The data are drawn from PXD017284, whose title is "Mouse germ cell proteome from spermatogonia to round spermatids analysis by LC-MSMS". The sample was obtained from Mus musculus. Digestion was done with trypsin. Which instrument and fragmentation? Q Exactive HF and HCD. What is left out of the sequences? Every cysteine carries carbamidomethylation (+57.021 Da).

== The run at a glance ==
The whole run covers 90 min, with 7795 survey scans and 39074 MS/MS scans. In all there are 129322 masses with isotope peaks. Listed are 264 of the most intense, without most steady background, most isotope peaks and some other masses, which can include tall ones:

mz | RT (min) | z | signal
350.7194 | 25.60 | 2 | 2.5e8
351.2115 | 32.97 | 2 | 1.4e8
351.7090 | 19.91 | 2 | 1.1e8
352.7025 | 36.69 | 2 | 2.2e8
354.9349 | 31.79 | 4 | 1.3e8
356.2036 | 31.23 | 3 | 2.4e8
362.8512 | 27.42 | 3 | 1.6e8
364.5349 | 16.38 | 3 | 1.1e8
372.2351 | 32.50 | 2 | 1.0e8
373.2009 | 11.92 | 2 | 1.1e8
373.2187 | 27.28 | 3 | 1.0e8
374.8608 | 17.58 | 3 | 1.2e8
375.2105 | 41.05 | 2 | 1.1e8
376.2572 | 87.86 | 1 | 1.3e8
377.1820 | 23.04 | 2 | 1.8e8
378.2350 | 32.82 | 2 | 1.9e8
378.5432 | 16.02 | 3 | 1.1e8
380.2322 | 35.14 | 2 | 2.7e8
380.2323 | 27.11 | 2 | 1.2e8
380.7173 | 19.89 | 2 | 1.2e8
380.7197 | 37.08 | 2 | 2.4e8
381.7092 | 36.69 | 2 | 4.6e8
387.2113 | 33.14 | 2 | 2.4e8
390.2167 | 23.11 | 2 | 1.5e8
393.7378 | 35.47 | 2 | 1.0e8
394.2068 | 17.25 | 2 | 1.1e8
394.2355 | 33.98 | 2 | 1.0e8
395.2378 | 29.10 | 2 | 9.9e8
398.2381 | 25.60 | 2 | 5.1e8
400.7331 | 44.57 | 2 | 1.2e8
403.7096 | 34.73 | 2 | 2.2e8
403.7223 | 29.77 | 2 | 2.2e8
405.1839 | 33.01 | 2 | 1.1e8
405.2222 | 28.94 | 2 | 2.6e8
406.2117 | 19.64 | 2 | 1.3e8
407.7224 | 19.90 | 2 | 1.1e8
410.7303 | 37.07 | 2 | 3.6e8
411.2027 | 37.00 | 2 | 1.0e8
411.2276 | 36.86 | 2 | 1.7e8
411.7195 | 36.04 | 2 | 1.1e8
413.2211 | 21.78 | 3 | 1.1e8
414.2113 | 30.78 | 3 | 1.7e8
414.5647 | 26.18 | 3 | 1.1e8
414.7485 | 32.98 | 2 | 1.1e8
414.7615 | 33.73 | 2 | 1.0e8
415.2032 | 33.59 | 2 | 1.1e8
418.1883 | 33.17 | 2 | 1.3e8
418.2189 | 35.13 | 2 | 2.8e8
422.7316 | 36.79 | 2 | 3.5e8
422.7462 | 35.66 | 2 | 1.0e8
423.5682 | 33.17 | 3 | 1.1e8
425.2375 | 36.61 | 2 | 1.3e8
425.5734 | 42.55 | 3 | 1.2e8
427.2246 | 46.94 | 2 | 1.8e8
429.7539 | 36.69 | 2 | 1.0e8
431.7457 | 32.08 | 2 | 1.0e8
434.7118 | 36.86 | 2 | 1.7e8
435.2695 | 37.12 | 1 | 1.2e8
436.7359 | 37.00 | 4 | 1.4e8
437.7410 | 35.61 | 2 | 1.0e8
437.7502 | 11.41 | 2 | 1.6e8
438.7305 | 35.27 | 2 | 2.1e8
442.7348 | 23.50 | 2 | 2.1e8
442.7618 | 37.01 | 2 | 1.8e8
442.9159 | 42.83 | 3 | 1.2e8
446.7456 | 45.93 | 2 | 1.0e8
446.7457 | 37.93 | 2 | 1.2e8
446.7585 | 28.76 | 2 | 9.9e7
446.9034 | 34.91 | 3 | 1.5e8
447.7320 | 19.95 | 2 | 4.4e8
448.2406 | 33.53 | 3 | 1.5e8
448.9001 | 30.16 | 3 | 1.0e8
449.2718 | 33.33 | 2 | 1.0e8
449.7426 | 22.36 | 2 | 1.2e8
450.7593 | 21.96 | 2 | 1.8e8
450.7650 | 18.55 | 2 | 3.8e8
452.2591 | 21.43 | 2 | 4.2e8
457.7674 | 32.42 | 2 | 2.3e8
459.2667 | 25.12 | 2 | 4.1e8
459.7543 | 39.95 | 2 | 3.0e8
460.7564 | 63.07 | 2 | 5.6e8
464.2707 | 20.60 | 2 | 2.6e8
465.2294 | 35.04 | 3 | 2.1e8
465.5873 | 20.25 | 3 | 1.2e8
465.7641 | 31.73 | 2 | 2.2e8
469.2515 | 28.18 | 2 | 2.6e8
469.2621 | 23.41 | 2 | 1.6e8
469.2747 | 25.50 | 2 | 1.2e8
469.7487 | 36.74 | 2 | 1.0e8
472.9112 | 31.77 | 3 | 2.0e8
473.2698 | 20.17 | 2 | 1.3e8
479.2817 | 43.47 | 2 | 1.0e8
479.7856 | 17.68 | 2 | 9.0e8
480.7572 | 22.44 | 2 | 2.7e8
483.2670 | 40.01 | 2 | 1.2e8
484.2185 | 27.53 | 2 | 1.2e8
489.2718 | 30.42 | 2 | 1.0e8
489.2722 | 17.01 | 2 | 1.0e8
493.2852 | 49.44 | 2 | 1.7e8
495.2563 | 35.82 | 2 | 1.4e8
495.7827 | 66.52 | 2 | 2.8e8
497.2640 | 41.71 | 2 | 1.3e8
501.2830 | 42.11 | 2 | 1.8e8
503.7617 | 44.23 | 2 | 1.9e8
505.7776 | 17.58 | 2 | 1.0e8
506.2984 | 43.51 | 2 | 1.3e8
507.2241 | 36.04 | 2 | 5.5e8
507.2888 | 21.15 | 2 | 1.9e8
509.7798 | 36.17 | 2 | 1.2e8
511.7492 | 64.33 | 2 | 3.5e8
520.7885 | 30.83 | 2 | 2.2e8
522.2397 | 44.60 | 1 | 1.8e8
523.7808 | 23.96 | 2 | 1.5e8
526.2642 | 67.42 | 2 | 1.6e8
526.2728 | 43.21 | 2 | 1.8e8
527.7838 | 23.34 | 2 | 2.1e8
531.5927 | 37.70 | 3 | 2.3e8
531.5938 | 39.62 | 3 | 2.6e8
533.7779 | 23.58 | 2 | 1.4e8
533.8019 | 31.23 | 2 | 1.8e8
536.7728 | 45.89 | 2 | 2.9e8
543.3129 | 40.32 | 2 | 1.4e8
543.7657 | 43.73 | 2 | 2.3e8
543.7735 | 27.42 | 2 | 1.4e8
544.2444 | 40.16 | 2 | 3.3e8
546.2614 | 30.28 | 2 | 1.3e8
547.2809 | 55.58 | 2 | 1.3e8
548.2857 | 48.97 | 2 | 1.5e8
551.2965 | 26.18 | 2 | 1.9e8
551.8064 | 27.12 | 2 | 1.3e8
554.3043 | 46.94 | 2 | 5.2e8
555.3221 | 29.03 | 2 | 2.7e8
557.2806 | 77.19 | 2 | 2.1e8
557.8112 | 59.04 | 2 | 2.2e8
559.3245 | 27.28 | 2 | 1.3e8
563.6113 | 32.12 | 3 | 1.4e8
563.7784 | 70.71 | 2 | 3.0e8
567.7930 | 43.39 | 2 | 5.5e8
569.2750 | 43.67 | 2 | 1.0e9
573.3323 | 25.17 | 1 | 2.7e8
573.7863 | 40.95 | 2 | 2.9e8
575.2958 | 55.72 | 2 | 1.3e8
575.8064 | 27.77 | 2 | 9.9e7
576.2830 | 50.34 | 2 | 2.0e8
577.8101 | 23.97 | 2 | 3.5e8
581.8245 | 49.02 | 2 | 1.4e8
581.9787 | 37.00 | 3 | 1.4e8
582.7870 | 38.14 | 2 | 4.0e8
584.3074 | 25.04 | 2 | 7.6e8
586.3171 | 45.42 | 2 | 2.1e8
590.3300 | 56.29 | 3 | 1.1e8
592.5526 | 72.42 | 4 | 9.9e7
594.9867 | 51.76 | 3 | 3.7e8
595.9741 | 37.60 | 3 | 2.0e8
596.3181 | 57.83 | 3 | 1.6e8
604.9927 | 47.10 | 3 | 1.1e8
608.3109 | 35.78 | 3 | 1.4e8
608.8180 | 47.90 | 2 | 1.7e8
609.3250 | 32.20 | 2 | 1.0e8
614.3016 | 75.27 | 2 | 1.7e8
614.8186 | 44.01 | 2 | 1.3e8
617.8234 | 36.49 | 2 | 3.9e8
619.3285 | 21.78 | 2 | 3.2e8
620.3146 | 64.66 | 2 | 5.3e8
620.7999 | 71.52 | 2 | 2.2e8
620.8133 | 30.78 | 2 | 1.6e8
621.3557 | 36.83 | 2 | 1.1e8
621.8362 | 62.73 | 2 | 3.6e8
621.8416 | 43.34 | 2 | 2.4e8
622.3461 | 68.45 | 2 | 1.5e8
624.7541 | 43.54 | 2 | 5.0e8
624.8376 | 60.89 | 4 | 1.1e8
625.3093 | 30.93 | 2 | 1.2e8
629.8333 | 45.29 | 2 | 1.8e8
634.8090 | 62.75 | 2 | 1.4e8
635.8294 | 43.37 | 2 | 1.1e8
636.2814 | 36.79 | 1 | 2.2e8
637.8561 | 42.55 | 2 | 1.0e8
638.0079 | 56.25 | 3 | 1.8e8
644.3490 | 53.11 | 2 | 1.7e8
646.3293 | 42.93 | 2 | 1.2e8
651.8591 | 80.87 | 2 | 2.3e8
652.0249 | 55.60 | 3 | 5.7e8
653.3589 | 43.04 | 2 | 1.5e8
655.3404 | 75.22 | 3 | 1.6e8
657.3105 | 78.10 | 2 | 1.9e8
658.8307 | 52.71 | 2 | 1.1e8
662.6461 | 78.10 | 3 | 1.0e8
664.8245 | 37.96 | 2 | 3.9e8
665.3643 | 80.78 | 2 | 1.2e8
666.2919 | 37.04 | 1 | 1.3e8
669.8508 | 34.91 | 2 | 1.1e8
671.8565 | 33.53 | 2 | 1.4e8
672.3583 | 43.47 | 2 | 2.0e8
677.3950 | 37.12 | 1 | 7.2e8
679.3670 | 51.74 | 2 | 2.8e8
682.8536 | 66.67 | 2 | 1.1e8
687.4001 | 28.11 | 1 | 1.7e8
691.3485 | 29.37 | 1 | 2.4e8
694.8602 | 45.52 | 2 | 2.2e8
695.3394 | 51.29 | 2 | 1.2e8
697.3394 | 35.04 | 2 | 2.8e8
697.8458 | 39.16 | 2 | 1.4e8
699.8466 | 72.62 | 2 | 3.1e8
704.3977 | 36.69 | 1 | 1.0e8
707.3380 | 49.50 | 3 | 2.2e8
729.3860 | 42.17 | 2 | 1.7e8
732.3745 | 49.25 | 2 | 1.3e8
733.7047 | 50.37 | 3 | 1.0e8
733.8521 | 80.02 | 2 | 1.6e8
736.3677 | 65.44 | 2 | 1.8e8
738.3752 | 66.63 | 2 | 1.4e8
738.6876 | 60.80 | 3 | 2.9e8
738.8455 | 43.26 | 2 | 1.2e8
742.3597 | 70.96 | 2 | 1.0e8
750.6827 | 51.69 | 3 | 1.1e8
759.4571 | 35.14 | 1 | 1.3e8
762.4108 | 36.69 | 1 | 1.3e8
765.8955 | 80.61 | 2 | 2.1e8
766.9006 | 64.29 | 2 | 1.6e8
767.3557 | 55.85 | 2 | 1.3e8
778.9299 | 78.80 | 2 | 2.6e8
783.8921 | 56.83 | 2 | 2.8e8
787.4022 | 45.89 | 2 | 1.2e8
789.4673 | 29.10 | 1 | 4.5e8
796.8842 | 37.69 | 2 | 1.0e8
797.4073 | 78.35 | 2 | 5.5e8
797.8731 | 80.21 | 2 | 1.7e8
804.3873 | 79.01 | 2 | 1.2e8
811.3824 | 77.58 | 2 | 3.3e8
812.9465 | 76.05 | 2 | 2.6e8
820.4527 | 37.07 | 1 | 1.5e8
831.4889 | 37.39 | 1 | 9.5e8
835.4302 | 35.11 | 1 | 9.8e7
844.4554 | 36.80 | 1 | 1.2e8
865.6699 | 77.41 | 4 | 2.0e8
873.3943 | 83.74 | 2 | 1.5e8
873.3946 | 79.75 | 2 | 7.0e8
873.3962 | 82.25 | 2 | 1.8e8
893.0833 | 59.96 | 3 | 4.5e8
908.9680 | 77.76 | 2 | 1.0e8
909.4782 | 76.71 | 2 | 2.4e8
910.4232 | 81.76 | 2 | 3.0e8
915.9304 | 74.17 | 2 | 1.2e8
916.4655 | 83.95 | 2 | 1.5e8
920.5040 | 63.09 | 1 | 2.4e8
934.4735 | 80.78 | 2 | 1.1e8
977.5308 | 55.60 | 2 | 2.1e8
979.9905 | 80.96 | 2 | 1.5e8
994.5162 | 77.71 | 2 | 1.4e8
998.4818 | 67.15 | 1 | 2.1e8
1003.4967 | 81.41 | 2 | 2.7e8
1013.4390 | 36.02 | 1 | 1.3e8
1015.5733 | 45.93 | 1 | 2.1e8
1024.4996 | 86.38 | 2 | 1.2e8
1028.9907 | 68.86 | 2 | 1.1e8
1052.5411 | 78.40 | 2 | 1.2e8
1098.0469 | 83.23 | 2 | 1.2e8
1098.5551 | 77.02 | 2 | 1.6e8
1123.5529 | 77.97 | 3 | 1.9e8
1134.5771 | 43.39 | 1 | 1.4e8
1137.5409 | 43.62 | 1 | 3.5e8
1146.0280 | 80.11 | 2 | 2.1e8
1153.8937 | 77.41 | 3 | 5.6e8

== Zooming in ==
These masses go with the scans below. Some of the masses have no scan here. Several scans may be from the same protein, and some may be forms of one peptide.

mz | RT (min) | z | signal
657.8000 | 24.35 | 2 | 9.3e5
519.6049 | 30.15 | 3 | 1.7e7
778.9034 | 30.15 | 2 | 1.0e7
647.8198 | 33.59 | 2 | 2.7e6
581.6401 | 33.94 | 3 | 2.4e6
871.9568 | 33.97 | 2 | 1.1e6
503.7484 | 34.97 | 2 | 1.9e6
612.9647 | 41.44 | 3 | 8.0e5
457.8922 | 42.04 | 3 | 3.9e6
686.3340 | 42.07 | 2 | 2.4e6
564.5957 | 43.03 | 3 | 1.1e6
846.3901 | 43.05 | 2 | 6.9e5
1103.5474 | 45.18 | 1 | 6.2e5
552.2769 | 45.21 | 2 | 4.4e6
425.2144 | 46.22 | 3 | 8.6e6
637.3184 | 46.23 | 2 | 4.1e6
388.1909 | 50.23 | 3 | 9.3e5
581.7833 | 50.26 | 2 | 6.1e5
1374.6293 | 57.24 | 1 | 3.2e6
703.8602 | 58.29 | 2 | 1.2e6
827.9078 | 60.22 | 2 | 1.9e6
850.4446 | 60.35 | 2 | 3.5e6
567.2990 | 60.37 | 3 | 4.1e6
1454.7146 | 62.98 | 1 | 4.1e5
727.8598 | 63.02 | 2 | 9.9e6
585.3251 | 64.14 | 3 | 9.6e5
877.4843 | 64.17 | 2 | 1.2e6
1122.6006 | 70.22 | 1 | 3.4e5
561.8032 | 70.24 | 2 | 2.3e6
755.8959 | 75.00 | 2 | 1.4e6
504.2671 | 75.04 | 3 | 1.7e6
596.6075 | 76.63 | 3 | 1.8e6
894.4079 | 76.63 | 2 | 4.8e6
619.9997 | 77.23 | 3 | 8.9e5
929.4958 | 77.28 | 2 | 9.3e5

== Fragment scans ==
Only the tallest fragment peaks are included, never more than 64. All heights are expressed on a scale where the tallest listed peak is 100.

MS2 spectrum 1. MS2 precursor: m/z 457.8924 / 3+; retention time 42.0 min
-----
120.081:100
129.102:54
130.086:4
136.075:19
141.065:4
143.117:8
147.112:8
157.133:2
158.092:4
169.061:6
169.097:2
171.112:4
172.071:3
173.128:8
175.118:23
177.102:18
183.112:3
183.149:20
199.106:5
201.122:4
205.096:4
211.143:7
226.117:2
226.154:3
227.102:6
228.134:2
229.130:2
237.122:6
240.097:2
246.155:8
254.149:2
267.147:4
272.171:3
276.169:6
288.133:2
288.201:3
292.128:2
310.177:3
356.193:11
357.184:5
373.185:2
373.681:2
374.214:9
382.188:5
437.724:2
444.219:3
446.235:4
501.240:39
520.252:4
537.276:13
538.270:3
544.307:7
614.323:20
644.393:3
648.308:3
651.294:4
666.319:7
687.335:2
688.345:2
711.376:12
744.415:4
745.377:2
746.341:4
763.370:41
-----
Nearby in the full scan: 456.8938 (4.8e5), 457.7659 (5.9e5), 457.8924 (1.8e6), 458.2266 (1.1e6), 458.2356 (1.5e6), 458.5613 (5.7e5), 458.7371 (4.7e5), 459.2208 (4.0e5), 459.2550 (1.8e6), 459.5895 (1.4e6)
Fragment ions: Imm-F (120.081) | Imm-Y (136.075) | y1-NH3 (158.092) | b2-H2O (169.061) | y1 (175.118) | int. PE-CO (199.106) | int. KP (226.154) | int. PE (227.102) | y2-NH3 (229.130) | y2 (246.155) | int. FK (276.169) | int. YQ (292.128) | y3-NH3 (357.184) | y6-H2O^2 (373.185) | y3 (374.214) | y6^2 (382.188) | y7-NH3^2 (437.724) | y7^2 (446.235) | y4-NH3 (520.252) | y4 (537.276) | y5-H2O (648.308) | y5 (666.319) | b6-H2O (688.345) | y6-NH3 (746.341) | y6 (763.370)
Peptide call: EGFFKPEYQAR, probability 0.99
Protein: Valine--tRNA ligase, mitochondrial (Vars2, Q3U2A8)
Looks chimeric with: GFPLGGPDR, charge 2, m/z 458.24; its peaks: b2 (205.096) | y4 (444.219) | y5 (501.240) | y6 (614.323) | y7 (711.376)

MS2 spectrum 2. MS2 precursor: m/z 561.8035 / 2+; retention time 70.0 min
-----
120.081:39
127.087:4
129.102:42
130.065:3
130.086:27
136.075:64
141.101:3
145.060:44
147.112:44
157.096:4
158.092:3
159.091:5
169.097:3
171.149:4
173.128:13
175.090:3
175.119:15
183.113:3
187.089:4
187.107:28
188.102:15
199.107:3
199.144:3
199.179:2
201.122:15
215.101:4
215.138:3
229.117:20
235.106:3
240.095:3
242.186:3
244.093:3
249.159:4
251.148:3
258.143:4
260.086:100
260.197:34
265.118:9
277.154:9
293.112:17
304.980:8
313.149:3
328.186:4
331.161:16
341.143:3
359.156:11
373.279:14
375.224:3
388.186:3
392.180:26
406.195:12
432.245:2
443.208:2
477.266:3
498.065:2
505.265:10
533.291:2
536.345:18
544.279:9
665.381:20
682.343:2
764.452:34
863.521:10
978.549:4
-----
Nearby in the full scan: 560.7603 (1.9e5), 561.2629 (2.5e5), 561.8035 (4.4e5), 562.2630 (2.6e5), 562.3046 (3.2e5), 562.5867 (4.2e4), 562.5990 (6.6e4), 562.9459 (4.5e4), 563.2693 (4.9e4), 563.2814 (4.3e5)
Fragment ions: y1-H2O (129.102) | y1-NH3 (130.086) | Imm-Y (136.075) | b2 (145.060) | y1 (147.112) | int. VV-CO (171.149) | int. DV-CO (187.107) | int. VV (199.144) | int. VE-CO (201.122) | int. DV (215.101) | int. VE (229.117) | y2-H2O (242.186) | int. YL-CO (249.159) | b3 (260.086) | y2 (260.197) | int. EY-CO (265.118) | int. YL (277.154) | int. EY (293.112) | int. VVE (328.186) | a4 (331.161) | b4-H2O (341.143) | b4 (359.156) | y3 (373.279) | int. EYL-H2O (388.186) | int. VEY (392.180) | int. EYL (406.195) | int. VEYL (505.265) | y4 (536.345) | y5 (665.381) | y6 (764.452) | y7 (863.521) | y8 (978.549)
Peptide call: SGDVVEYLLK, probability 0.99
Protein: Valine--tRNA ligase, mitochondrial (Vars2, Q3U2A8)

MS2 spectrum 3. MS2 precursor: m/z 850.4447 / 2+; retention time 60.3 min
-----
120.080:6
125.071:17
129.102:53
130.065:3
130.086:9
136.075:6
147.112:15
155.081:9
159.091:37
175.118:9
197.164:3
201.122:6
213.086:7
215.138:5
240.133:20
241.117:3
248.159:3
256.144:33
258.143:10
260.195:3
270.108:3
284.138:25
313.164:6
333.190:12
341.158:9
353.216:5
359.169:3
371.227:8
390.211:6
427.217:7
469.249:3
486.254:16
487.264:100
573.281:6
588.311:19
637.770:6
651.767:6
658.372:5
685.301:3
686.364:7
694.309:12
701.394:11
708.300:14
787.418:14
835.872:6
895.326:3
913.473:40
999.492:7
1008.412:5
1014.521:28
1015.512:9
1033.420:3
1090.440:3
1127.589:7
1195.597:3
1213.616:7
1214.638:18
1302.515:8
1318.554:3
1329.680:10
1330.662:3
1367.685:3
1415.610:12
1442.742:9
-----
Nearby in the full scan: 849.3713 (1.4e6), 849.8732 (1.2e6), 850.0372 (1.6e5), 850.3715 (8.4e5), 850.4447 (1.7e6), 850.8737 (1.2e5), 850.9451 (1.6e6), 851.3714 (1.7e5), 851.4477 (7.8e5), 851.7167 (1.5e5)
Fragment ions: y1-H2O (129.102) | y1-NH3 (130.086) | y1 (147.112) | int. PG (155.081) | Imm-W (159.091) | int. SI (201.122) | int. PD (213.086) | int. IT (215.138) | b2-H2O (240.133) | b2-NH3 (241.117) | b2 (258.143) | y2 (333.190) | int. PGW (341.158) | b3-H2O (353.216) | b3 (371.227) | y3 (390.211) | int. ITPD (427.217) | b4 (486.254) | y4 (487.264) | b5 (573.281) | y5 (588.311) | a6 (658.372) | b6 (686.364) | y6 (701.394) | b7 (787.418) | y8 (913.473) | b9 (999.492) | y9 (1014.521) | b11 (1213.616) | y11 (1214.638) | b13 (1367.685) | y13 (1442.742)
Peptide call: KELDSITPDITPGWK, probability 0.99
Protein: MICOS complex subunit Mic60 (Immt, Q8CAQ8)

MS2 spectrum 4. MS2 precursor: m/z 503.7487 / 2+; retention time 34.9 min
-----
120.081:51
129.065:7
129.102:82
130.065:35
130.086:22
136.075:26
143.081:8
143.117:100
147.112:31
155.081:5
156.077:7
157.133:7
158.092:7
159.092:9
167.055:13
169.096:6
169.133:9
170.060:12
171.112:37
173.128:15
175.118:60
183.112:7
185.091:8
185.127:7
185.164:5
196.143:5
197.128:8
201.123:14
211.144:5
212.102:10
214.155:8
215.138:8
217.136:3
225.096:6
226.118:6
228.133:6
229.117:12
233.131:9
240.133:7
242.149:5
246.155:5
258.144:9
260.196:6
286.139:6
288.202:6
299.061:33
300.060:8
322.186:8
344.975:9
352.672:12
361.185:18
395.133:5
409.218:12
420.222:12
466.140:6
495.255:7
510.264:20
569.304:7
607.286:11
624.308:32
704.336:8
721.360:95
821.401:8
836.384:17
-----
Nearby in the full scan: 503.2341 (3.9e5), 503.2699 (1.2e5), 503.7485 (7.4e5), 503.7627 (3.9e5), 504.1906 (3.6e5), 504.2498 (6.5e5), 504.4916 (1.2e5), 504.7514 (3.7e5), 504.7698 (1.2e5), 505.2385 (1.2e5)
Fragment ions: Imm-F (120.081) | a2 (143.117) | y1-NH3 (158.092) | b2 (171.112) | y1 (175.118) | int. LD-CO (201.123) | int. PN (212.102) | int. LD (229.117) | a3 (258.144) | b3 (286.139) | y2 (322.186) | y6-NH3^2 (352.672) | y6^2 (361.185) | y3 (409.218) | y4 (510.264) | y5-NH3 (607.286) | y5 (624.308) | y6-NH3 (704.336) | y6 (721.360) | y7 (836.384)
Peptide call: GLDPNTSFR, probability 0.99
Protein: Zinc finger matrin-type protein 1 (Zmat1, Q3V0C1)

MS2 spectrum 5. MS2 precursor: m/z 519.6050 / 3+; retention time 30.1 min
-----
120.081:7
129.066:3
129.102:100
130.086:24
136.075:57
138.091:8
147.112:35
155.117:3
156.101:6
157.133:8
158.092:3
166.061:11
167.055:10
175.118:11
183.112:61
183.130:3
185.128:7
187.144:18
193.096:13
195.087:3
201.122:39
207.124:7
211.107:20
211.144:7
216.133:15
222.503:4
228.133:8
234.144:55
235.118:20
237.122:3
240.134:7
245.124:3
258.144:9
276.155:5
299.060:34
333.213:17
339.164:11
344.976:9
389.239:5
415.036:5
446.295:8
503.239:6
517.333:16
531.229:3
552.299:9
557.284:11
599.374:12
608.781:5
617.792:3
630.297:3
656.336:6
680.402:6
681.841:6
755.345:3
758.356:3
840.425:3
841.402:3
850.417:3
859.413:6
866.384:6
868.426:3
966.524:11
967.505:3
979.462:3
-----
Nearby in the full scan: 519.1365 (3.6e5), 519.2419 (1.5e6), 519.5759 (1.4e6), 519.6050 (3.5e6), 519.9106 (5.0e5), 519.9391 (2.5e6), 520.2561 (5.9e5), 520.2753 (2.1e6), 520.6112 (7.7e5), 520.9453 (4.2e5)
Fragment ions: y1-H2O (129.102) | y1-NH3 (130.086) | Imm-Y (136.075) | y1 (147.112) | int. AL-CO (157.133) | int. AL (185.128) | int. HG (195.087) | a2 (201.122) | int. PH-CO (207.124) | b2-H2O (211.107) | y2-H2O (216.133) | int. VQ (228.133) | y2 (234.144) | int. PH (235.118) | y3 (333.213) | b3-H2O (339.164) | y4 (446.295) | y5 (517.333) | y10^2 (552.299) | b6-H2O (630.297) | y12-NH3^2 (656.336) | y6 (680.402) | b7-H2O (758.356) | b8-H2O (859.413) | y9 (966.524)
Peptide call: EVQPHGQTYALVSK, probability 0.99
Protein: MCG1035416 (mCG_1035416, A0ABJ3HKR0)

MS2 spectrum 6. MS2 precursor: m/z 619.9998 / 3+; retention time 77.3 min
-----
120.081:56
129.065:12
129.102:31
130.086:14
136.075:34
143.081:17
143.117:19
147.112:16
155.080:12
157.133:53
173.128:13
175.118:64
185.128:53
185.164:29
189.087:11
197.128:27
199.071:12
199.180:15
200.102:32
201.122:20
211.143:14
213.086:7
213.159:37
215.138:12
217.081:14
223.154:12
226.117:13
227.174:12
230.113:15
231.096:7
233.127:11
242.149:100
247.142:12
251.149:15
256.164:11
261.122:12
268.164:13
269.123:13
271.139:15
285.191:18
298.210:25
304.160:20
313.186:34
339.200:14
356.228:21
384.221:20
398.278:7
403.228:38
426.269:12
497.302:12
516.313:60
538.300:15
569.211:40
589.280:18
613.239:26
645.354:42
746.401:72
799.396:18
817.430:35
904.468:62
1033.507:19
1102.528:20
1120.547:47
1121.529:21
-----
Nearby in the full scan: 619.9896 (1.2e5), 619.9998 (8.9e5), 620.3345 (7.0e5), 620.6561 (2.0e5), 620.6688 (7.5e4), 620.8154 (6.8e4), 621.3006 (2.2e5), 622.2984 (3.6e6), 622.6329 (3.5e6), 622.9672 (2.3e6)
Fragment ions: b2 (129.065) | y1 (175.118) | int. AAG (200.102) | b3 (242.149) | int. LAA (256.164) | int. AAAG (271.139) | int. ALL (298.210) | y2 (304.160) | int. AAGL (313.186) | a5 (398.278) | y3 (403.228) | b5 (426.269) | b6 (497.302) | y4 (516.313) | y5 (645.354) | y6 (746.401) | y7 (817.430) | y8 (904.468) | y9 (1033.507) | y10-H2O (1102.528) | y10 (1120.547)
Peptide call: GALLAAAGLSESATEIVER, probability 0.99
Protein: Vacuolar protein sorting-associated protein 51 homolog (Vps51, Q3UVL4)

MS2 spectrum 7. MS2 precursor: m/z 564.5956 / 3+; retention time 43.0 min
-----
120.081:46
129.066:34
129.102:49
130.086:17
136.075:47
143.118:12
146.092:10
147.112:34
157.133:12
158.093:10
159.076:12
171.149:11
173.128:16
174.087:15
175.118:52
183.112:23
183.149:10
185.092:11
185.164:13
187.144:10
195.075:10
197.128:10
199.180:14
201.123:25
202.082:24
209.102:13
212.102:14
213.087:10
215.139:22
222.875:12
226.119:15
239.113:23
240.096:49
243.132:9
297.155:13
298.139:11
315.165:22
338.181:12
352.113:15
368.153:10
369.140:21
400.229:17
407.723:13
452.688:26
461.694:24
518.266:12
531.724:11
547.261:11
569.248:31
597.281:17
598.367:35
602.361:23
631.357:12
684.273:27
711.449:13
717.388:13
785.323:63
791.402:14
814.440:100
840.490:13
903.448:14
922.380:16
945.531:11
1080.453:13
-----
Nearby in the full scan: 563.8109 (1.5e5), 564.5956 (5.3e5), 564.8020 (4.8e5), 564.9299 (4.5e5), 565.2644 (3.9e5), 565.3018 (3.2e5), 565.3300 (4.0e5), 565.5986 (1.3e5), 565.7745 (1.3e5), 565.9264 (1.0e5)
Fragment ions: Imm-F (120.081) | y1-NH3 (158.093) | y1 (175.118) | b2-H2O (239.113) | b2-NH3 (240.096) | b3-H2O (368.153) | b3-NH3 (369.140) | y7-H2O^2 (452.688) | y7^2 (461.694) | y9-H2O^2 (531.724) | y4 (569.248) | y5 (684.273) | y6 (785.323) | y7 (922.380) | y9 (1080.453)
Peptide call: QQELLSAHTDFCSR, probability 0.99
Protein: E3 ubiquitin-protein ligase ZNF598 (Znf598, Q80YR4)

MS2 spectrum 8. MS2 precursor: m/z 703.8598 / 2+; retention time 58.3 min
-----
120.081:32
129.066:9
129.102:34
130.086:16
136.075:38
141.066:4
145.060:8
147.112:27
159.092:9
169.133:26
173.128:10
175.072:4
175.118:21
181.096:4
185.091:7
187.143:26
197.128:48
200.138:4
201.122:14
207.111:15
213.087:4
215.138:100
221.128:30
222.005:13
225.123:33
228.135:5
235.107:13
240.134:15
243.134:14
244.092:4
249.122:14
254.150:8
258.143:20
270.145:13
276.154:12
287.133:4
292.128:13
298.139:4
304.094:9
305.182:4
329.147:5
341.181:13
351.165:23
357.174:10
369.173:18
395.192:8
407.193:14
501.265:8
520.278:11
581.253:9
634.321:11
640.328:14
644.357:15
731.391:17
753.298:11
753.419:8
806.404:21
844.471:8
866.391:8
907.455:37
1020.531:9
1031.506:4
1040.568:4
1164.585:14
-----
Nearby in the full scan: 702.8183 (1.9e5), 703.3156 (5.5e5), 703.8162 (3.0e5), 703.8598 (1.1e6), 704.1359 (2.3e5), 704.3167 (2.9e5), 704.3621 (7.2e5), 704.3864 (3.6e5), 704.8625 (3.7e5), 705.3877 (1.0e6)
Fragment ions: y1-H2O (129.102) | y1-NH3 (130.086) | y1 (147.112) | a2 (215.138) | b2-H2O (225.123) | b2 (243.134) | y2-H2O (258.143) | y2 (276.154) | int. TAN (287.133) | b4-H2O (369.173) | y7-NH3^2 (395.192) | y3 (407.193) | y4 (520.278) | y5 (634.321) | y7 (806.404) | y8 (907.455) | y9 (1020.531) | y11 (1164.585)
Peptide call: ELGSLTTANLMEK, probability 0.99
Protein: Protein lin-52 homolog (Lin52, Q8CD94)

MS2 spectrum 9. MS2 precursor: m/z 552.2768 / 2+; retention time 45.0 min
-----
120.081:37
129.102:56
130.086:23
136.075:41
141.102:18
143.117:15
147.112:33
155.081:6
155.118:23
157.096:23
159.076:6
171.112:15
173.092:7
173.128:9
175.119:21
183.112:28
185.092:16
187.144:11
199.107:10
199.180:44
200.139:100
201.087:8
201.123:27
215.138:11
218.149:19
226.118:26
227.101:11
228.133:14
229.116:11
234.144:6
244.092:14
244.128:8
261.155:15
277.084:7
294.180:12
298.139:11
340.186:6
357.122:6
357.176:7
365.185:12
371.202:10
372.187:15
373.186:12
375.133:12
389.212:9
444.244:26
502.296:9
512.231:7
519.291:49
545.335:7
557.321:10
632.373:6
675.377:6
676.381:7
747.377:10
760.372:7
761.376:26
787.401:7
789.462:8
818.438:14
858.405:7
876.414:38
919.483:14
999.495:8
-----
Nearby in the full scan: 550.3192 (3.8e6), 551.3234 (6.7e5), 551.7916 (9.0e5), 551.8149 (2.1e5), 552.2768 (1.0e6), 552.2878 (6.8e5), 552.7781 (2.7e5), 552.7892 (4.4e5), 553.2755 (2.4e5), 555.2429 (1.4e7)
Fragment ions: y1-H2O (129.102) | y1-NH3 (130.086) | y1 (147.112) | a2 (200.139) | b2 (228.133) | y2-NH3 (244.128) | y2 (261.155) | int. ENM-H2O (357.122) | b3 (357.176) | y3-H2O (371.202) | y3-NH3 (372.187) | int. MLQ (373.186) | int. ENM (375.133) | y3 (389.212) | y4 (502.296) | y6 (747.377) | y7-H2O (858.405) | y7 (876.414)
Peptide call: NIENMLQNK, probability 0.99
Protein: Transcription initiation factor TFIID subunit 1 (Taf1, Q80UV9)

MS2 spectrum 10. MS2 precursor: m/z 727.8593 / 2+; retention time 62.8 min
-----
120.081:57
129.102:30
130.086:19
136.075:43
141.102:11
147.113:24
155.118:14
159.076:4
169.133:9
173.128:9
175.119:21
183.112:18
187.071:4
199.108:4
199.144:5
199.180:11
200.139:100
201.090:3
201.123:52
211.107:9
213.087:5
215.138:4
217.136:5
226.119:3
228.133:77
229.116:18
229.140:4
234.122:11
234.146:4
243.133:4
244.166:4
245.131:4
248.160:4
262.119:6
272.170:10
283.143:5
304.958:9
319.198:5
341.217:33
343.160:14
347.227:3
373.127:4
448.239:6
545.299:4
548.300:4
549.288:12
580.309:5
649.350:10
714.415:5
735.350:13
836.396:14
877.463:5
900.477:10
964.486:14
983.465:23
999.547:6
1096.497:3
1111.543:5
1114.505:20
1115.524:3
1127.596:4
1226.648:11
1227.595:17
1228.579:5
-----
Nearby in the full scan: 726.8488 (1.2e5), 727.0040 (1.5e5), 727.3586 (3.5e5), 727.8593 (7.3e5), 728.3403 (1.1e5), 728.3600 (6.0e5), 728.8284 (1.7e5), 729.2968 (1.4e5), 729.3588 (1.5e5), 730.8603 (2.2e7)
Fragment ions: Imm-F (120.081) | y1-H2O (129.102) | y1-NH3 (130.086) | y1 (147.113) | int. TG (159.076) | int. GE (187.071) | a2 (200.139) | b2-NH3 (211.107) | int. LM-CO (217.136) | b2 (228.133) | b2 isotope (229.140) | int. LM (245.131) | y2 (248.160) | y3 (319.198) | b3 (341.217) | y4 (448.239) | y5 (549.288) | y7 (735.350) | y8 (836.396) | y9 (983.465) | y10-H2O (1096.497) | y10 (1114.505) | y11 (1227.595)
Peptide call: NILMFTGETEATK, probability 0.99
Protein: RNA polymerase-associated protein CTR9 homolog (Ctr9, Q62018)

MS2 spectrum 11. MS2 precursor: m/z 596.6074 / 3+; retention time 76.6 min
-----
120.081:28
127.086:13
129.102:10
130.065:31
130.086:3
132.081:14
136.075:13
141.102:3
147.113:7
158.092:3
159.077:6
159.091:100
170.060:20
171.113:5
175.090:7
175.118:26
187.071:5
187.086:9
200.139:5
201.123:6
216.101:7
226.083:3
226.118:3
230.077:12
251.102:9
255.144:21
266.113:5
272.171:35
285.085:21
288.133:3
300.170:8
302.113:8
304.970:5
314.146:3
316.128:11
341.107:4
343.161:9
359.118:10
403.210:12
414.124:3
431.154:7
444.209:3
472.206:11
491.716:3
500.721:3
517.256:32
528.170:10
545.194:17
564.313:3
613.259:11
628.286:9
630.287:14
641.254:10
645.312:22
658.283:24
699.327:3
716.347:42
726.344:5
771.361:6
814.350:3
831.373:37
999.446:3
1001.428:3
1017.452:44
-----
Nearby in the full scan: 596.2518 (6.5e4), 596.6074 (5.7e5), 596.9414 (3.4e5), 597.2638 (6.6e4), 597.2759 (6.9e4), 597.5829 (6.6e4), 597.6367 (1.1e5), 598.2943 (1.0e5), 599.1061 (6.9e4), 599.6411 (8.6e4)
Fragment ions: y1-NH3 (158.092) | int. DA-CO (159.077) | Imm-W (159.091) | y1 (175.118) | int. DA (187.071) | int. DN (230.077) | y2-NH3 (255.144) | y2 (272.171) | a2 (288.133) | int. IW (300.170) | int. WD (302.113) | int. AQN (314.146) | b2 (316.128) | int. EDN-H2O (341.107) | int. DNI (343.161) | int. EDN (359.118) | y3 (403.210) | b3 (431.154) | y8-NH3^2 (500.721) | y4 (517.256) | b4-NH3 (528.170) | b4 (545.194) | y5-NH3 (628.286) | a5 (630.287) | b5-NH3 (641.254) | y5 (645.312) | b5 (658.283) | y6-NH3 (699.327) | y6 (716.347) | b6 (771.361) | y7-NH3 (814.350) | y7 (831.373) | y8-H2O (999.446) | y8 (1017.452)
Peptide call: WEDNIIWDAQNMPR, probability 0.99
Protein: Transcription initiation factor TFIID subunit 1 (Taf1, Q80UV9)

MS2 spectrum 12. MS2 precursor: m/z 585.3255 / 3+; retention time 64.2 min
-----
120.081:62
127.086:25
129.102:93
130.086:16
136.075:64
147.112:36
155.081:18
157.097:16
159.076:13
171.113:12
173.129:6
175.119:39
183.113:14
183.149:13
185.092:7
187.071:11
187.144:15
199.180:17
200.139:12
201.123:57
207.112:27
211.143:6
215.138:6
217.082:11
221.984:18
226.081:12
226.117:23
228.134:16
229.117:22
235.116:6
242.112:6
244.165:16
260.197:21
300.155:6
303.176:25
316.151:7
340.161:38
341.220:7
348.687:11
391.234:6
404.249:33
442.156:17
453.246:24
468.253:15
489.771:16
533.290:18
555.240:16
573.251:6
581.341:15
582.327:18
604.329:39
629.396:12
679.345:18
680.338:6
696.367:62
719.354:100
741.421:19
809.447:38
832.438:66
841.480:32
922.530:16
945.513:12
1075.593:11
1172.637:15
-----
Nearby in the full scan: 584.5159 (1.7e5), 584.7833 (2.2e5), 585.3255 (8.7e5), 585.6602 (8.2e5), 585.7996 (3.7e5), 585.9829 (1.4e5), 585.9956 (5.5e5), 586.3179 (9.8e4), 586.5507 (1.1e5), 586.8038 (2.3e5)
Fragment ions: y1-H2O (129.102) | y1-NH3 (130.086) | y1 (147.112) | int. N[Deamidated]A-CO (159.076) | int. N[Deamidated]A (187.071) | int. NL-CO (200.139) | a2 (201.123) | int. PQ (226.117) | int. NL (228.134) | b2 (229.117) | y2 (260.197) | int. IN[Deamidated]A (300.155) | int. PQN (340.161) | int. NLL (341.220) | b6^2 (348.687) | y4 (404.249) | int. PQNL (453.246) | int. KPQN (468.253) | y5 (533.290) | b5 (582.327) | y6 (604.329) | b6-NH3 (679.345) | b6 (696.367) | y7 (719.354) | b7 (809.447) | y8 (832.438) | b8 (922.530) | y9 (945.513) | y11 (1172.637)
Peptide call: DLKPQNLLIN[Deamidated]AEGSIK, probability 0.99
Protein: Cyclin-dependent kinase 2 (Cdk2, P97377)

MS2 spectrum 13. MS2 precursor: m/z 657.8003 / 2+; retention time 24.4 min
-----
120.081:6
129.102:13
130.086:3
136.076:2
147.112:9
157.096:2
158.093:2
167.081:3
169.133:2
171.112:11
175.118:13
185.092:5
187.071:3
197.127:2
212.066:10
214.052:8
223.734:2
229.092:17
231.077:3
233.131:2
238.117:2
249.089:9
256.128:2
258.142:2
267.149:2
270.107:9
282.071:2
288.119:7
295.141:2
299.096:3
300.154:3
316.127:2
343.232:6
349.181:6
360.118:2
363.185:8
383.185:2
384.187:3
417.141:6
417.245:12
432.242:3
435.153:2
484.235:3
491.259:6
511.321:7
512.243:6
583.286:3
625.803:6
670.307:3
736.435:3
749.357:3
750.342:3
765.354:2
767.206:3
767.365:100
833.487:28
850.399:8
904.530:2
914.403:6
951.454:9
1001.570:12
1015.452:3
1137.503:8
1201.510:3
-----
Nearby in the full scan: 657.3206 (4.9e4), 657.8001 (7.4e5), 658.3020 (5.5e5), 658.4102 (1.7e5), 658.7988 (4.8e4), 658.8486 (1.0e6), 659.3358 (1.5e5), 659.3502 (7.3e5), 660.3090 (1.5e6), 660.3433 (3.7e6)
Fragment ions: Imm-Y (136.076) | y1-NH3 (158.093) | b2 (171.112) | y1 (175.118) | int. PSA-H2O (238.117) | int. PSA (256.128) | int. GET-H2O (270.107) | int. GET (288.119) | b3 (300.154) | y3 (349.181) | y7^2 (384.187) | int. GETM[Oxidation] (435.153) | b5-CH4SO (484.235) | y4 (512.243) | y5 (583.286) | parent-CH4SO^2 (625.803) | y6 (670.307) | y7-H2O (749.357) | y7-NH3 (750.342) | y7 (767.365) | y8-CH4SO (850.399) | y8 (914.403) | y9-CH4SO (951.454) | y9 (1015.452) | y11 (1201.510)
Peptide call: IGETM[Oxidation]PSAYSSR, probability 0.99
Protein: MCG1035416 (mCG_1035416, A0ABJ3HKR0)

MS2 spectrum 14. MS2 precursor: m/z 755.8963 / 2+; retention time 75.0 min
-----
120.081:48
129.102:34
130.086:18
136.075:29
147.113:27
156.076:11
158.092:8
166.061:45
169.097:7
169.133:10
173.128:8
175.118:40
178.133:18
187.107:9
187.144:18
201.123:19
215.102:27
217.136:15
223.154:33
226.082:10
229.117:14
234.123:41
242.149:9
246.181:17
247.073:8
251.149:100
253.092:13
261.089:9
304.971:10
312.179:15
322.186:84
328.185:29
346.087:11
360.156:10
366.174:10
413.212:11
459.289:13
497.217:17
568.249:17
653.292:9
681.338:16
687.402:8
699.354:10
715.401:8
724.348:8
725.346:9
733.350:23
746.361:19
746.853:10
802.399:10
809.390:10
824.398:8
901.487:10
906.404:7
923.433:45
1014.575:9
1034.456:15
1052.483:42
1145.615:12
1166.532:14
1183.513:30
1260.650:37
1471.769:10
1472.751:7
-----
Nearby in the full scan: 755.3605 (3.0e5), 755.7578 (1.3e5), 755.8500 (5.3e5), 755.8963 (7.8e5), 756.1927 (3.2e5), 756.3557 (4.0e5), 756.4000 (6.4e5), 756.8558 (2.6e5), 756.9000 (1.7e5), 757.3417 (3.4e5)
Fragment ions: y1-H2O (129.102) | y1-NH3 (130.086) | y1 (147.113) | a2 (223.154) | y2 (246.181) | b2 (251.149) | int. IVD (328.185) | int. N[Deamidated]MI (360.156) | b3 (366.174) | y4 (459.289) | b4 (497.217) | y6 (687.402) | y12^2 (699.354) | b7 (824.398) | y8 (901.487) | y9 (1014.575) | b9 (1052.483) | y10 (1145.615) | b10 (1166.532) | y11 (1260.650)
Peptide call: LHN[Deamidated]MIVDLDNVVK, probability 0.99
Protein: MICOS complex subunit Mic60 (Immt, Q8CAQ8)

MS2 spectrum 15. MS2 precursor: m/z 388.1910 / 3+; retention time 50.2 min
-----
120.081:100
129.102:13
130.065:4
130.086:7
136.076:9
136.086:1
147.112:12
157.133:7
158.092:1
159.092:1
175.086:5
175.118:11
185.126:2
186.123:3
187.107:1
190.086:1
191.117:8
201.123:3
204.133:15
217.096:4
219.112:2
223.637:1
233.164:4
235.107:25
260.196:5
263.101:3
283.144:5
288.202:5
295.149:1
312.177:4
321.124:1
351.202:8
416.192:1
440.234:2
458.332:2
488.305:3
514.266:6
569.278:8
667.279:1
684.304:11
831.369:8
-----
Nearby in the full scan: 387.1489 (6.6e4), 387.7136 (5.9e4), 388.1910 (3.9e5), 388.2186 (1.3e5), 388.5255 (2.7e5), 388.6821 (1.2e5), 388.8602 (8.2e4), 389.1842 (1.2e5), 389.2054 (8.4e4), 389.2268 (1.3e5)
Fragment ions: Imm-F (120.081) | int. AL-CO (157.133) | y1-NH3 (158.092) | y1 (175.118) | int. AL (185.126) | a2 (191.117) | b2 (219.112) | int. FD-CO (235.107) | int. FD (263.101) | y2-NH3 (295.149) | y2 (312.177) | y6^2 (416.192) | y3 (440.234) | y4 (569.278) | y5-NH3 (667.279) | y5 (684.304) | y6 (831.369)
Peptide call: FALFDEQHR, probability 0.99
Protein: Transcription initiation factor TFIID subunit 1 (Taf1, Q80UV9)

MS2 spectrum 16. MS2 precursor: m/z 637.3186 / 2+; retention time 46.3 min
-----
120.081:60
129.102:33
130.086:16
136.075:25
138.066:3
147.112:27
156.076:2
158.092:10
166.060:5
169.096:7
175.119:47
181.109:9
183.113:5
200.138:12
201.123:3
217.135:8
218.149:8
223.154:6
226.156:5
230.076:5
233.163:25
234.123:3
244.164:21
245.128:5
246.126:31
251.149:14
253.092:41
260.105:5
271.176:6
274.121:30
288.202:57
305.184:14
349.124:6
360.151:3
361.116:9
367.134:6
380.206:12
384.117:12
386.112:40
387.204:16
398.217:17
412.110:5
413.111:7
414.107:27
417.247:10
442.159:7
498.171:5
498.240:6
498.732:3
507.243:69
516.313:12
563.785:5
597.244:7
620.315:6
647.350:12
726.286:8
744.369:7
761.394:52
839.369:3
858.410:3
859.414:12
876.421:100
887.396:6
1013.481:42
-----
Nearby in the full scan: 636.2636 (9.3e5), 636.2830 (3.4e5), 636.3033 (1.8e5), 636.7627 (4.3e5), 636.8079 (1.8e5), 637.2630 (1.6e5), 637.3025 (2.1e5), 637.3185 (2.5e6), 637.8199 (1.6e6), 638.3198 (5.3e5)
Fragment ions: Imm-F (120.081) | y1-NH3 (158.092) | y1 (175.119) | int. LH-CO (223.154) | int. DN (230.076) | a2 (233.163) | int. LH (251.149) | int. HD (253.092) | y2-NH3 (271.176) | y2 (288.202) | int. DNM (361.116) | int. HDN (367.134) | b3-H2O (380.206) | b3 (398.217) | y3 (417.247) | y8-H2O^2 (498.240) | y8-NH3^2 (498.732) | y8^2 (507.243) | y4 (516.313) | y9^2 (563.785) | y5 (647.350) | y6-NH3 (744.369) | y6 (761.394) | y7-H2O (858.410) | y7 (876.421) | y8 (1013.481)
Peptide call: FLHDNMVEIR, probability 0.99
Protein: DNA ligase 3 (Lig3, P97386)

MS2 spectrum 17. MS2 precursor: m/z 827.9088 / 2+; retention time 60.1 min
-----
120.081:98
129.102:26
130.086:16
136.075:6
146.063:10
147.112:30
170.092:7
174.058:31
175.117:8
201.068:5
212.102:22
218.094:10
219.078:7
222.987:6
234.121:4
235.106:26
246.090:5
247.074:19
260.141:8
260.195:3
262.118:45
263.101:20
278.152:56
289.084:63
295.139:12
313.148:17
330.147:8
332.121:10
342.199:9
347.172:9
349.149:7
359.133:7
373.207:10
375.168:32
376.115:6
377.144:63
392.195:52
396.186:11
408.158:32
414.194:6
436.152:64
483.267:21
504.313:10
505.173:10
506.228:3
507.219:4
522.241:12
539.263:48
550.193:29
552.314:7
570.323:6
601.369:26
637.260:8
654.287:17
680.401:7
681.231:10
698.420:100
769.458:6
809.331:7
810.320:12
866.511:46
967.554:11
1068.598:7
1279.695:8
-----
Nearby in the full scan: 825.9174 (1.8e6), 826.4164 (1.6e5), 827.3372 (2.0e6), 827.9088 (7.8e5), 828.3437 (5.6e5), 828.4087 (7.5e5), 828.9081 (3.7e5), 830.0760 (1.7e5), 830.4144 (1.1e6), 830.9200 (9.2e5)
Fragment ions: Imm-F (120.081) | y1-H2O (129.102) | y1-NH3 (130.086) | y1 (147.112) | a2 (219.078) | b2 (247.074) | y2 (260.195) | int. PNT-H2O (295.139) | int. PNT (313.148) | b3 (376.115) | int. PNTT (414.194) | y4 (504.313) | int. PPPFL (552.314) | y5 (601.369) | y6 (698.420) | y7 (769.458) | y8 (866.511) | y9 (967.554) | y10 (1068.598) | y12 (1279.695)
Peptide call: MDEPNTTPAPPPFLK, probability 0.99
Protein: Zinc finger matrin-type protein 1 (Zmat1, Q3V0C1)

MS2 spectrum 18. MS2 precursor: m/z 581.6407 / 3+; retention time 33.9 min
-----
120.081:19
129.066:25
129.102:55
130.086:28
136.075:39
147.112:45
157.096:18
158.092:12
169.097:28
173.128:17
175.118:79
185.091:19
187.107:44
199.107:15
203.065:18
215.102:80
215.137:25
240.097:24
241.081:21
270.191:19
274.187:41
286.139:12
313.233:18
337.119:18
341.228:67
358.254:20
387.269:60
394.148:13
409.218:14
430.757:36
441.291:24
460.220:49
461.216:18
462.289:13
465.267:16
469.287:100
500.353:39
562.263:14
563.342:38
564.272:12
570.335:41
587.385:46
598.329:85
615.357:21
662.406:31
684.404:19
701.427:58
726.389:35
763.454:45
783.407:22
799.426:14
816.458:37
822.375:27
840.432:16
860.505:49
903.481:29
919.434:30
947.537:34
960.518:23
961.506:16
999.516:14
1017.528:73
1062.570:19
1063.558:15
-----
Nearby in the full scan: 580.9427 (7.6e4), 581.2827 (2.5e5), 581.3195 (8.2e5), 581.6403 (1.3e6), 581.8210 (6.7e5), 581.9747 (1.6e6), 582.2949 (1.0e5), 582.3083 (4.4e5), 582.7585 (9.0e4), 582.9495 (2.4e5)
Fragment ions: y1-NH3 (158.092) | y1 (175.118) | int. SD (203.065) | b2 (270.191) | y2 (274.187) | a3 (313.233) | b3 (341.228) | y3 (387.269) | a4 (441.291) | b4 (469.287) | y4 (500.353) | a5 (570.335) | y5 (587.385) | b5 (598.329) | y6-NH3 (684.404) | y6 (701.427) | b6 (726.389) | b7 (783.407) | y7-NH3 (799.426) | y7 (816.458) | b8 (840.432) | y8 (903.481) | y10-H2O (999.516) | y10 (1017.528)
Peptide call: RLAQEQGGSDNSLLVR, probability 0.99
Protein: Vacuolar protein sorting-associated protein 51 homolog (Vps51, Q3UVL4)

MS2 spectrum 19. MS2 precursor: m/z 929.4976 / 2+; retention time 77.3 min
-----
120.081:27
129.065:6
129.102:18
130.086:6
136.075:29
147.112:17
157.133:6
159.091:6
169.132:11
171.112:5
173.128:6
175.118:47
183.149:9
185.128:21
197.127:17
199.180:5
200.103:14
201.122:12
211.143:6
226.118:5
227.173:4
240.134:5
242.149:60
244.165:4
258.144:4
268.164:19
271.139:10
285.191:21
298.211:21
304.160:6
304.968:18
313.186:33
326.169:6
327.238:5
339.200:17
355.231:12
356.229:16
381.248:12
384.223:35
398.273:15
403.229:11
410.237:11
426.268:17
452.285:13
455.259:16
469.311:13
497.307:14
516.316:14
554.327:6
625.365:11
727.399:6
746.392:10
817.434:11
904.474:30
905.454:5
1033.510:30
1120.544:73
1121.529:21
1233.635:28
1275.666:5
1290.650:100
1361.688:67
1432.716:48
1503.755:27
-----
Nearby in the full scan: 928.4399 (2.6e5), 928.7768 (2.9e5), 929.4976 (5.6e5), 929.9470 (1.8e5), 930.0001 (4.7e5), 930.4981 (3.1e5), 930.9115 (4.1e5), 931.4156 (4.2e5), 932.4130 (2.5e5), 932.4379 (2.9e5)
Same neutral mass as scan 6, in a different charge state and at about the same time. The peaks in common include scan 6's y2, y3, y4, y6, y7, y8, y9 and y10.
Fragment ions: b2 (129.065) | int. AL-CO (157.133) | int. GL (171.112) | int. LS-CO (173.128) | y1 (175.118) | int. AL (185.128) | int. LL-CO (199.180) | int. AAG (200.103) | int. LS (201.122) | int. LL (227.173) | int. GLS-H2O (240.134) | b3 (242.149) | int. GLS (258.144) | int. AAAG (271.139) | int. ALL (298.211) | y2 (304.160) | int. AAGL (313.186) | a4 (327.238) | b4 (355.231) | a5 (398.273) | y3 (403.229) | b5 (426.268) | a6 (469.311) | b6 (497.307) | y4 (516.316) | b8 (625.365) | y6 (746.392) | y7 (817.434) | y8 (904.474) | y9 (1033.510) | y10 (1120.544) | y11 (1233.635) | y12 (1290.650) | y13 (1361.688) | y14 (1432.716) | y15 (1503.755)
Peptide call: GALLAAAGLSESATEIVER, probability 0.99
Protein: Vacuolar protein sorting-associated protein 51 homolog (Vps51, Q3UVL4)

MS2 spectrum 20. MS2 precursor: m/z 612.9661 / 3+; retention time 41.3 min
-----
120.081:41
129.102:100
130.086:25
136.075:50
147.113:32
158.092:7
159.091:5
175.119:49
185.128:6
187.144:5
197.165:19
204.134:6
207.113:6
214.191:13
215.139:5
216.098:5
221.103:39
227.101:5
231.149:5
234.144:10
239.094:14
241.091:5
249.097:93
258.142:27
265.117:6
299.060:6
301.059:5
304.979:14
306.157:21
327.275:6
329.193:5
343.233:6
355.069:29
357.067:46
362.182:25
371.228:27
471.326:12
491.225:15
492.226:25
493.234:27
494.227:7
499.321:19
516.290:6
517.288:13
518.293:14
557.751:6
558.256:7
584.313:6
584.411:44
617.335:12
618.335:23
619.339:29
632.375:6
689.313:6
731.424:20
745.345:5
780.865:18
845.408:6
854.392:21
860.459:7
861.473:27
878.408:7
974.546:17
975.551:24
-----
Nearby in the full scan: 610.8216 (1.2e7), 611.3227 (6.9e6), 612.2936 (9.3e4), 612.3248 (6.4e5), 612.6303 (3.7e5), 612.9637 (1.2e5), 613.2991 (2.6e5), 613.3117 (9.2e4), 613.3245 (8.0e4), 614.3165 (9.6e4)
Fragment ions: Imm-F (120.081) | y1-NH3 (158.092) | y1 (175.119) | y2 (306.157) | b3-H2O (329.193) | y7^2 (493.234) | y8^2 (557.751) | y8^2 isotope (558.256) | y11^2 (745.345) | y12^2 (780.865) | y13^2 (854.392)
Peptide call: KFALFDEQHREEMR selected as M+1, probability 0.99
Protein: Transcription initiation factor TFIID subunit 1 (Taf1, Q80UV9)

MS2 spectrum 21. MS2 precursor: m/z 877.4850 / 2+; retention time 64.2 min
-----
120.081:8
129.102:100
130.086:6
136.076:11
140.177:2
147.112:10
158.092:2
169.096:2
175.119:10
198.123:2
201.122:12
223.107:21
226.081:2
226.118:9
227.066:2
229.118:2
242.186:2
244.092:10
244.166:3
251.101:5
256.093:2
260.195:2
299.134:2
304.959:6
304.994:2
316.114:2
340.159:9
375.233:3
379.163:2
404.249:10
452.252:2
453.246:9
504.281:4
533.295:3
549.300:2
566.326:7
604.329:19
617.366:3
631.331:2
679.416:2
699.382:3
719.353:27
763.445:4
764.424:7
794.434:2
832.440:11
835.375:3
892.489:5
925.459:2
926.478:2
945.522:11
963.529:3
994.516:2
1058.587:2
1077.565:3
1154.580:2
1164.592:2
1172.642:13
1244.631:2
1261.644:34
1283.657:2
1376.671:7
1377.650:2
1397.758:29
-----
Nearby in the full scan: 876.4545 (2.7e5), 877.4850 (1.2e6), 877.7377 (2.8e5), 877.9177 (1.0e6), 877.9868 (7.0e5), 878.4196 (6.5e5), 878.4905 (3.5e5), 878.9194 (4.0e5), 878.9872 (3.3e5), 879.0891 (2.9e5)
Same neutral mass as scan 12, in a different charge state and at about the same time. Recurring here: scan 12's y2, y4, y5, y6, y7, y8, y9 and y11.
Fragment ions: y1-H2O (129.102) | y1-NH3 (130.086) | y1 (147.112) | a2 (201.122) | b2 (229.118) | y2-H2O (242.186) | y2 (260.195) | int. N[Deamidated]AE (316.114) | int. PQN (340.159) | y4 (404.249) | int. PQNL (453.246) | y5 (533.295) | int. PQNLL (566.326) | y6 (604.329) | int. PQNLLI (679.416) | y13^2 (699.382) | y7 (719.353) | y8 (832.440) | y9 (945.522) | y11 (1172.642) | y13 (1397.758)
Peptide call: DLKPQNLLIN[Deamidated]AEGSIK, probability 0.99
Protein: Cyclin-dependent kinase 2 (Cdk2, P97377)

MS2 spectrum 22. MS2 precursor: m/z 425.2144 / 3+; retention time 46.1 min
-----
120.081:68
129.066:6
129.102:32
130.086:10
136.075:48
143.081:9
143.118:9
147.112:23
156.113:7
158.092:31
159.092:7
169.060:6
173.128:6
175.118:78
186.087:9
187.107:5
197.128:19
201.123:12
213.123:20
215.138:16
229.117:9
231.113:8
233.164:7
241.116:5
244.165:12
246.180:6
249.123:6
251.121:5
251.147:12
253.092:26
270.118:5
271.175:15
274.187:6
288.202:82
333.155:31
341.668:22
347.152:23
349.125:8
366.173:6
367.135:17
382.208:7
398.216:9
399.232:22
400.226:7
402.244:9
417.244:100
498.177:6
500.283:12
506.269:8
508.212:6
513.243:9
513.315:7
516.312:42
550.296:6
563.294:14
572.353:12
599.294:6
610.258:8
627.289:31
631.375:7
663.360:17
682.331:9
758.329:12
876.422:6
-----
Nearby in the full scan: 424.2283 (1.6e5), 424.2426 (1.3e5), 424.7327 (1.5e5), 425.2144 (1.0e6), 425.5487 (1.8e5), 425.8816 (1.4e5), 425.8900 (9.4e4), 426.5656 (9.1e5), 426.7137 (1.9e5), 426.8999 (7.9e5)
Same neutral mass as scan 16, at another charge and at about the same time. Shared peaks include scan 16's b3, y1, y2, y3, y4 and y7.
Fragment ions: Imm-F (120.081) | y1-NH3 (158.092) | y1 (175.118) | int. VE-CO (201.123) | int. VE (229.117) | int. MV (231.113) | a2 (233.164) | int. HD (253.092) | y2-NH3 (271.175) | y2 (288.202) | int. HDN (367.135) | b3 (398.216) | y3-H2O (399.232) | y3 (417.244) | int. HDNM (498.177) | b4 (513.243) | y4 (516.312) | a5 (599.294) | b5-NH3 (610.258) | b5 (627.289) | b6 (758.329) | y7 (876.422)
Peptide call: FLHDNMVEIR, probability 0.99
Protein: DNA ligase 3 (Lig3, P97386)

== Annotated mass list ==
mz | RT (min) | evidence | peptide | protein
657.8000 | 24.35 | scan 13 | IGETM[Oxidation]PSAYSSR | MCG1035416 (A0ABJ3HKR0)
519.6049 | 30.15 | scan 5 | EVQPHGQTYALVSK | MCG1035416 (A0ABJ3HKR0)
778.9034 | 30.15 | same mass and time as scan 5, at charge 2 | EVQPHGQTYALVSK | MCG1035416 (A0ABJ3HKR0)
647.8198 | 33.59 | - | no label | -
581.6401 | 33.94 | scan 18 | RLAQEQGGSDNSLLVR | Vps51
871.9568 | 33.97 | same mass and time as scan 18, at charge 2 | RLAQEQGGSDNSLLVR | Vps51
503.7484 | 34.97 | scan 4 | GLDPNTSFR | Zmat1
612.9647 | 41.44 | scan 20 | KFALFDEQHREEMR selected as M+1 | Taf1
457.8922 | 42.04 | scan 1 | EGFFKPEYQAR | Vars2
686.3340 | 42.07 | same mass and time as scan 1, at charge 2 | EGFFKPEYQAR | Vars2
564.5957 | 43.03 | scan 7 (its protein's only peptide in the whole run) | QQELLSAHTDFCSR | Znf598 (rests on one peptide)
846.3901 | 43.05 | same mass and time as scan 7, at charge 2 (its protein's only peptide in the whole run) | QQELLSAHTDFCSR | Znf598 (rests on one peptide)
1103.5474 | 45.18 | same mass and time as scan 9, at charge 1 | NIENMLQNK | Taf1
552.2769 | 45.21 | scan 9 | NIENMLQNK | Taf1
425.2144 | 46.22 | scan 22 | FLHDNMVEIR | Lig3
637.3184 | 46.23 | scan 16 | FLHDNMVEIR | Lig3
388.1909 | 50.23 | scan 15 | FALFDEQHR | Taf1
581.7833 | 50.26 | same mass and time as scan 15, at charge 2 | FALFDEQHR | Taf1
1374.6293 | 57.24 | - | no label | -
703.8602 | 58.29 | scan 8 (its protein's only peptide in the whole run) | ELGSLTTANLMEK | Lin52 (rests on one peptide)
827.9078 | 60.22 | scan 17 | MDEPNTTPAPPPFLK | Zmat1
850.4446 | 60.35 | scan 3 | KELDSITPDITPGWK | Immt
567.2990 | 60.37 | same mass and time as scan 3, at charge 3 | KELDSITPDITPGWK | Immt
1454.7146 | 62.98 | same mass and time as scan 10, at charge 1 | NILMFTGETEATK | Ctr9
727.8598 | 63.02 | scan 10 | NILMFTGETEATK | Ctr9
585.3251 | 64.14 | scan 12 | DLKPQNLLIN[Deamidated]AEGSIK | Cdk2
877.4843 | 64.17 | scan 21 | DLKPQNLLIN[Deamidated]AEGSIK | Cdk2
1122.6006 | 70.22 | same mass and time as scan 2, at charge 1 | SGDVVEYLLK | Vars2
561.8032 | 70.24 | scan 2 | SGDVVEYLLK | Vars2
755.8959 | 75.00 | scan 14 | LHN[Deamidated]MIVDLDNVVK | Immt
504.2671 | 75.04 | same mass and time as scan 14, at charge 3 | LHN[Deamidated]MIVDLDNVVK | Immt
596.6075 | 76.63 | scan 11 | WEDNIIWDAQNMPR | Taf1
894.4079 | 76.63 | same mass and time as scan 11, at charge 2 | WEDNIIWDAQNMPR | Taf1
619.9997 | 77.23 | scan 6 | GALLAAAGLSESATEIVER | Vps51
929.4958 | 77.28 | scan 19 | GALLAAAGLSESATEIVER | Vps51

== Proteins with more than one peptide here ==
- Scans 1 and 2: 2 peptides of Valine--tRNA ligase, mitochondrial (Vars2, Q3U2A8). These scans cover residues 120-130 and 468-477 of its 1060 residues.
- Scans 3 and 14: 2 peptides of MICOS complex subunit Mic60 (Immt, Q8CAQ8). These scans cover residues 330-342 and 370-384 of its 757 residues.
- Scans 4 and 17: 2 peptides of Zinc finger matrin-type protein 1 (Zmat1, Q3V0C1). These scans cover residues 201-215 and 395-403 of its 714 residues.
- Scans 5 and 13: 2 peptides of MCG1035416 (mCG_1035416, A0ABJ3HKR0). These scans cover residues 165-178 and 290-301 of its 340 residues.
- Scans 6, 18 and 19: 2 peptides of Vacuolar protein sorting-associated protein 51 homolog (Vps51, Q3UVL4). These scans cover residues 355-370 and 383-401 of its 782 residues.
- Scans 9, 11, 15 and 20: 4 peptides of Transcription initiation factor TFIID subunit 1 (Taf1, Q80UV9). These scans cover residues 501-514, 1124-1132 and 1229-1242 of its 1891 residues.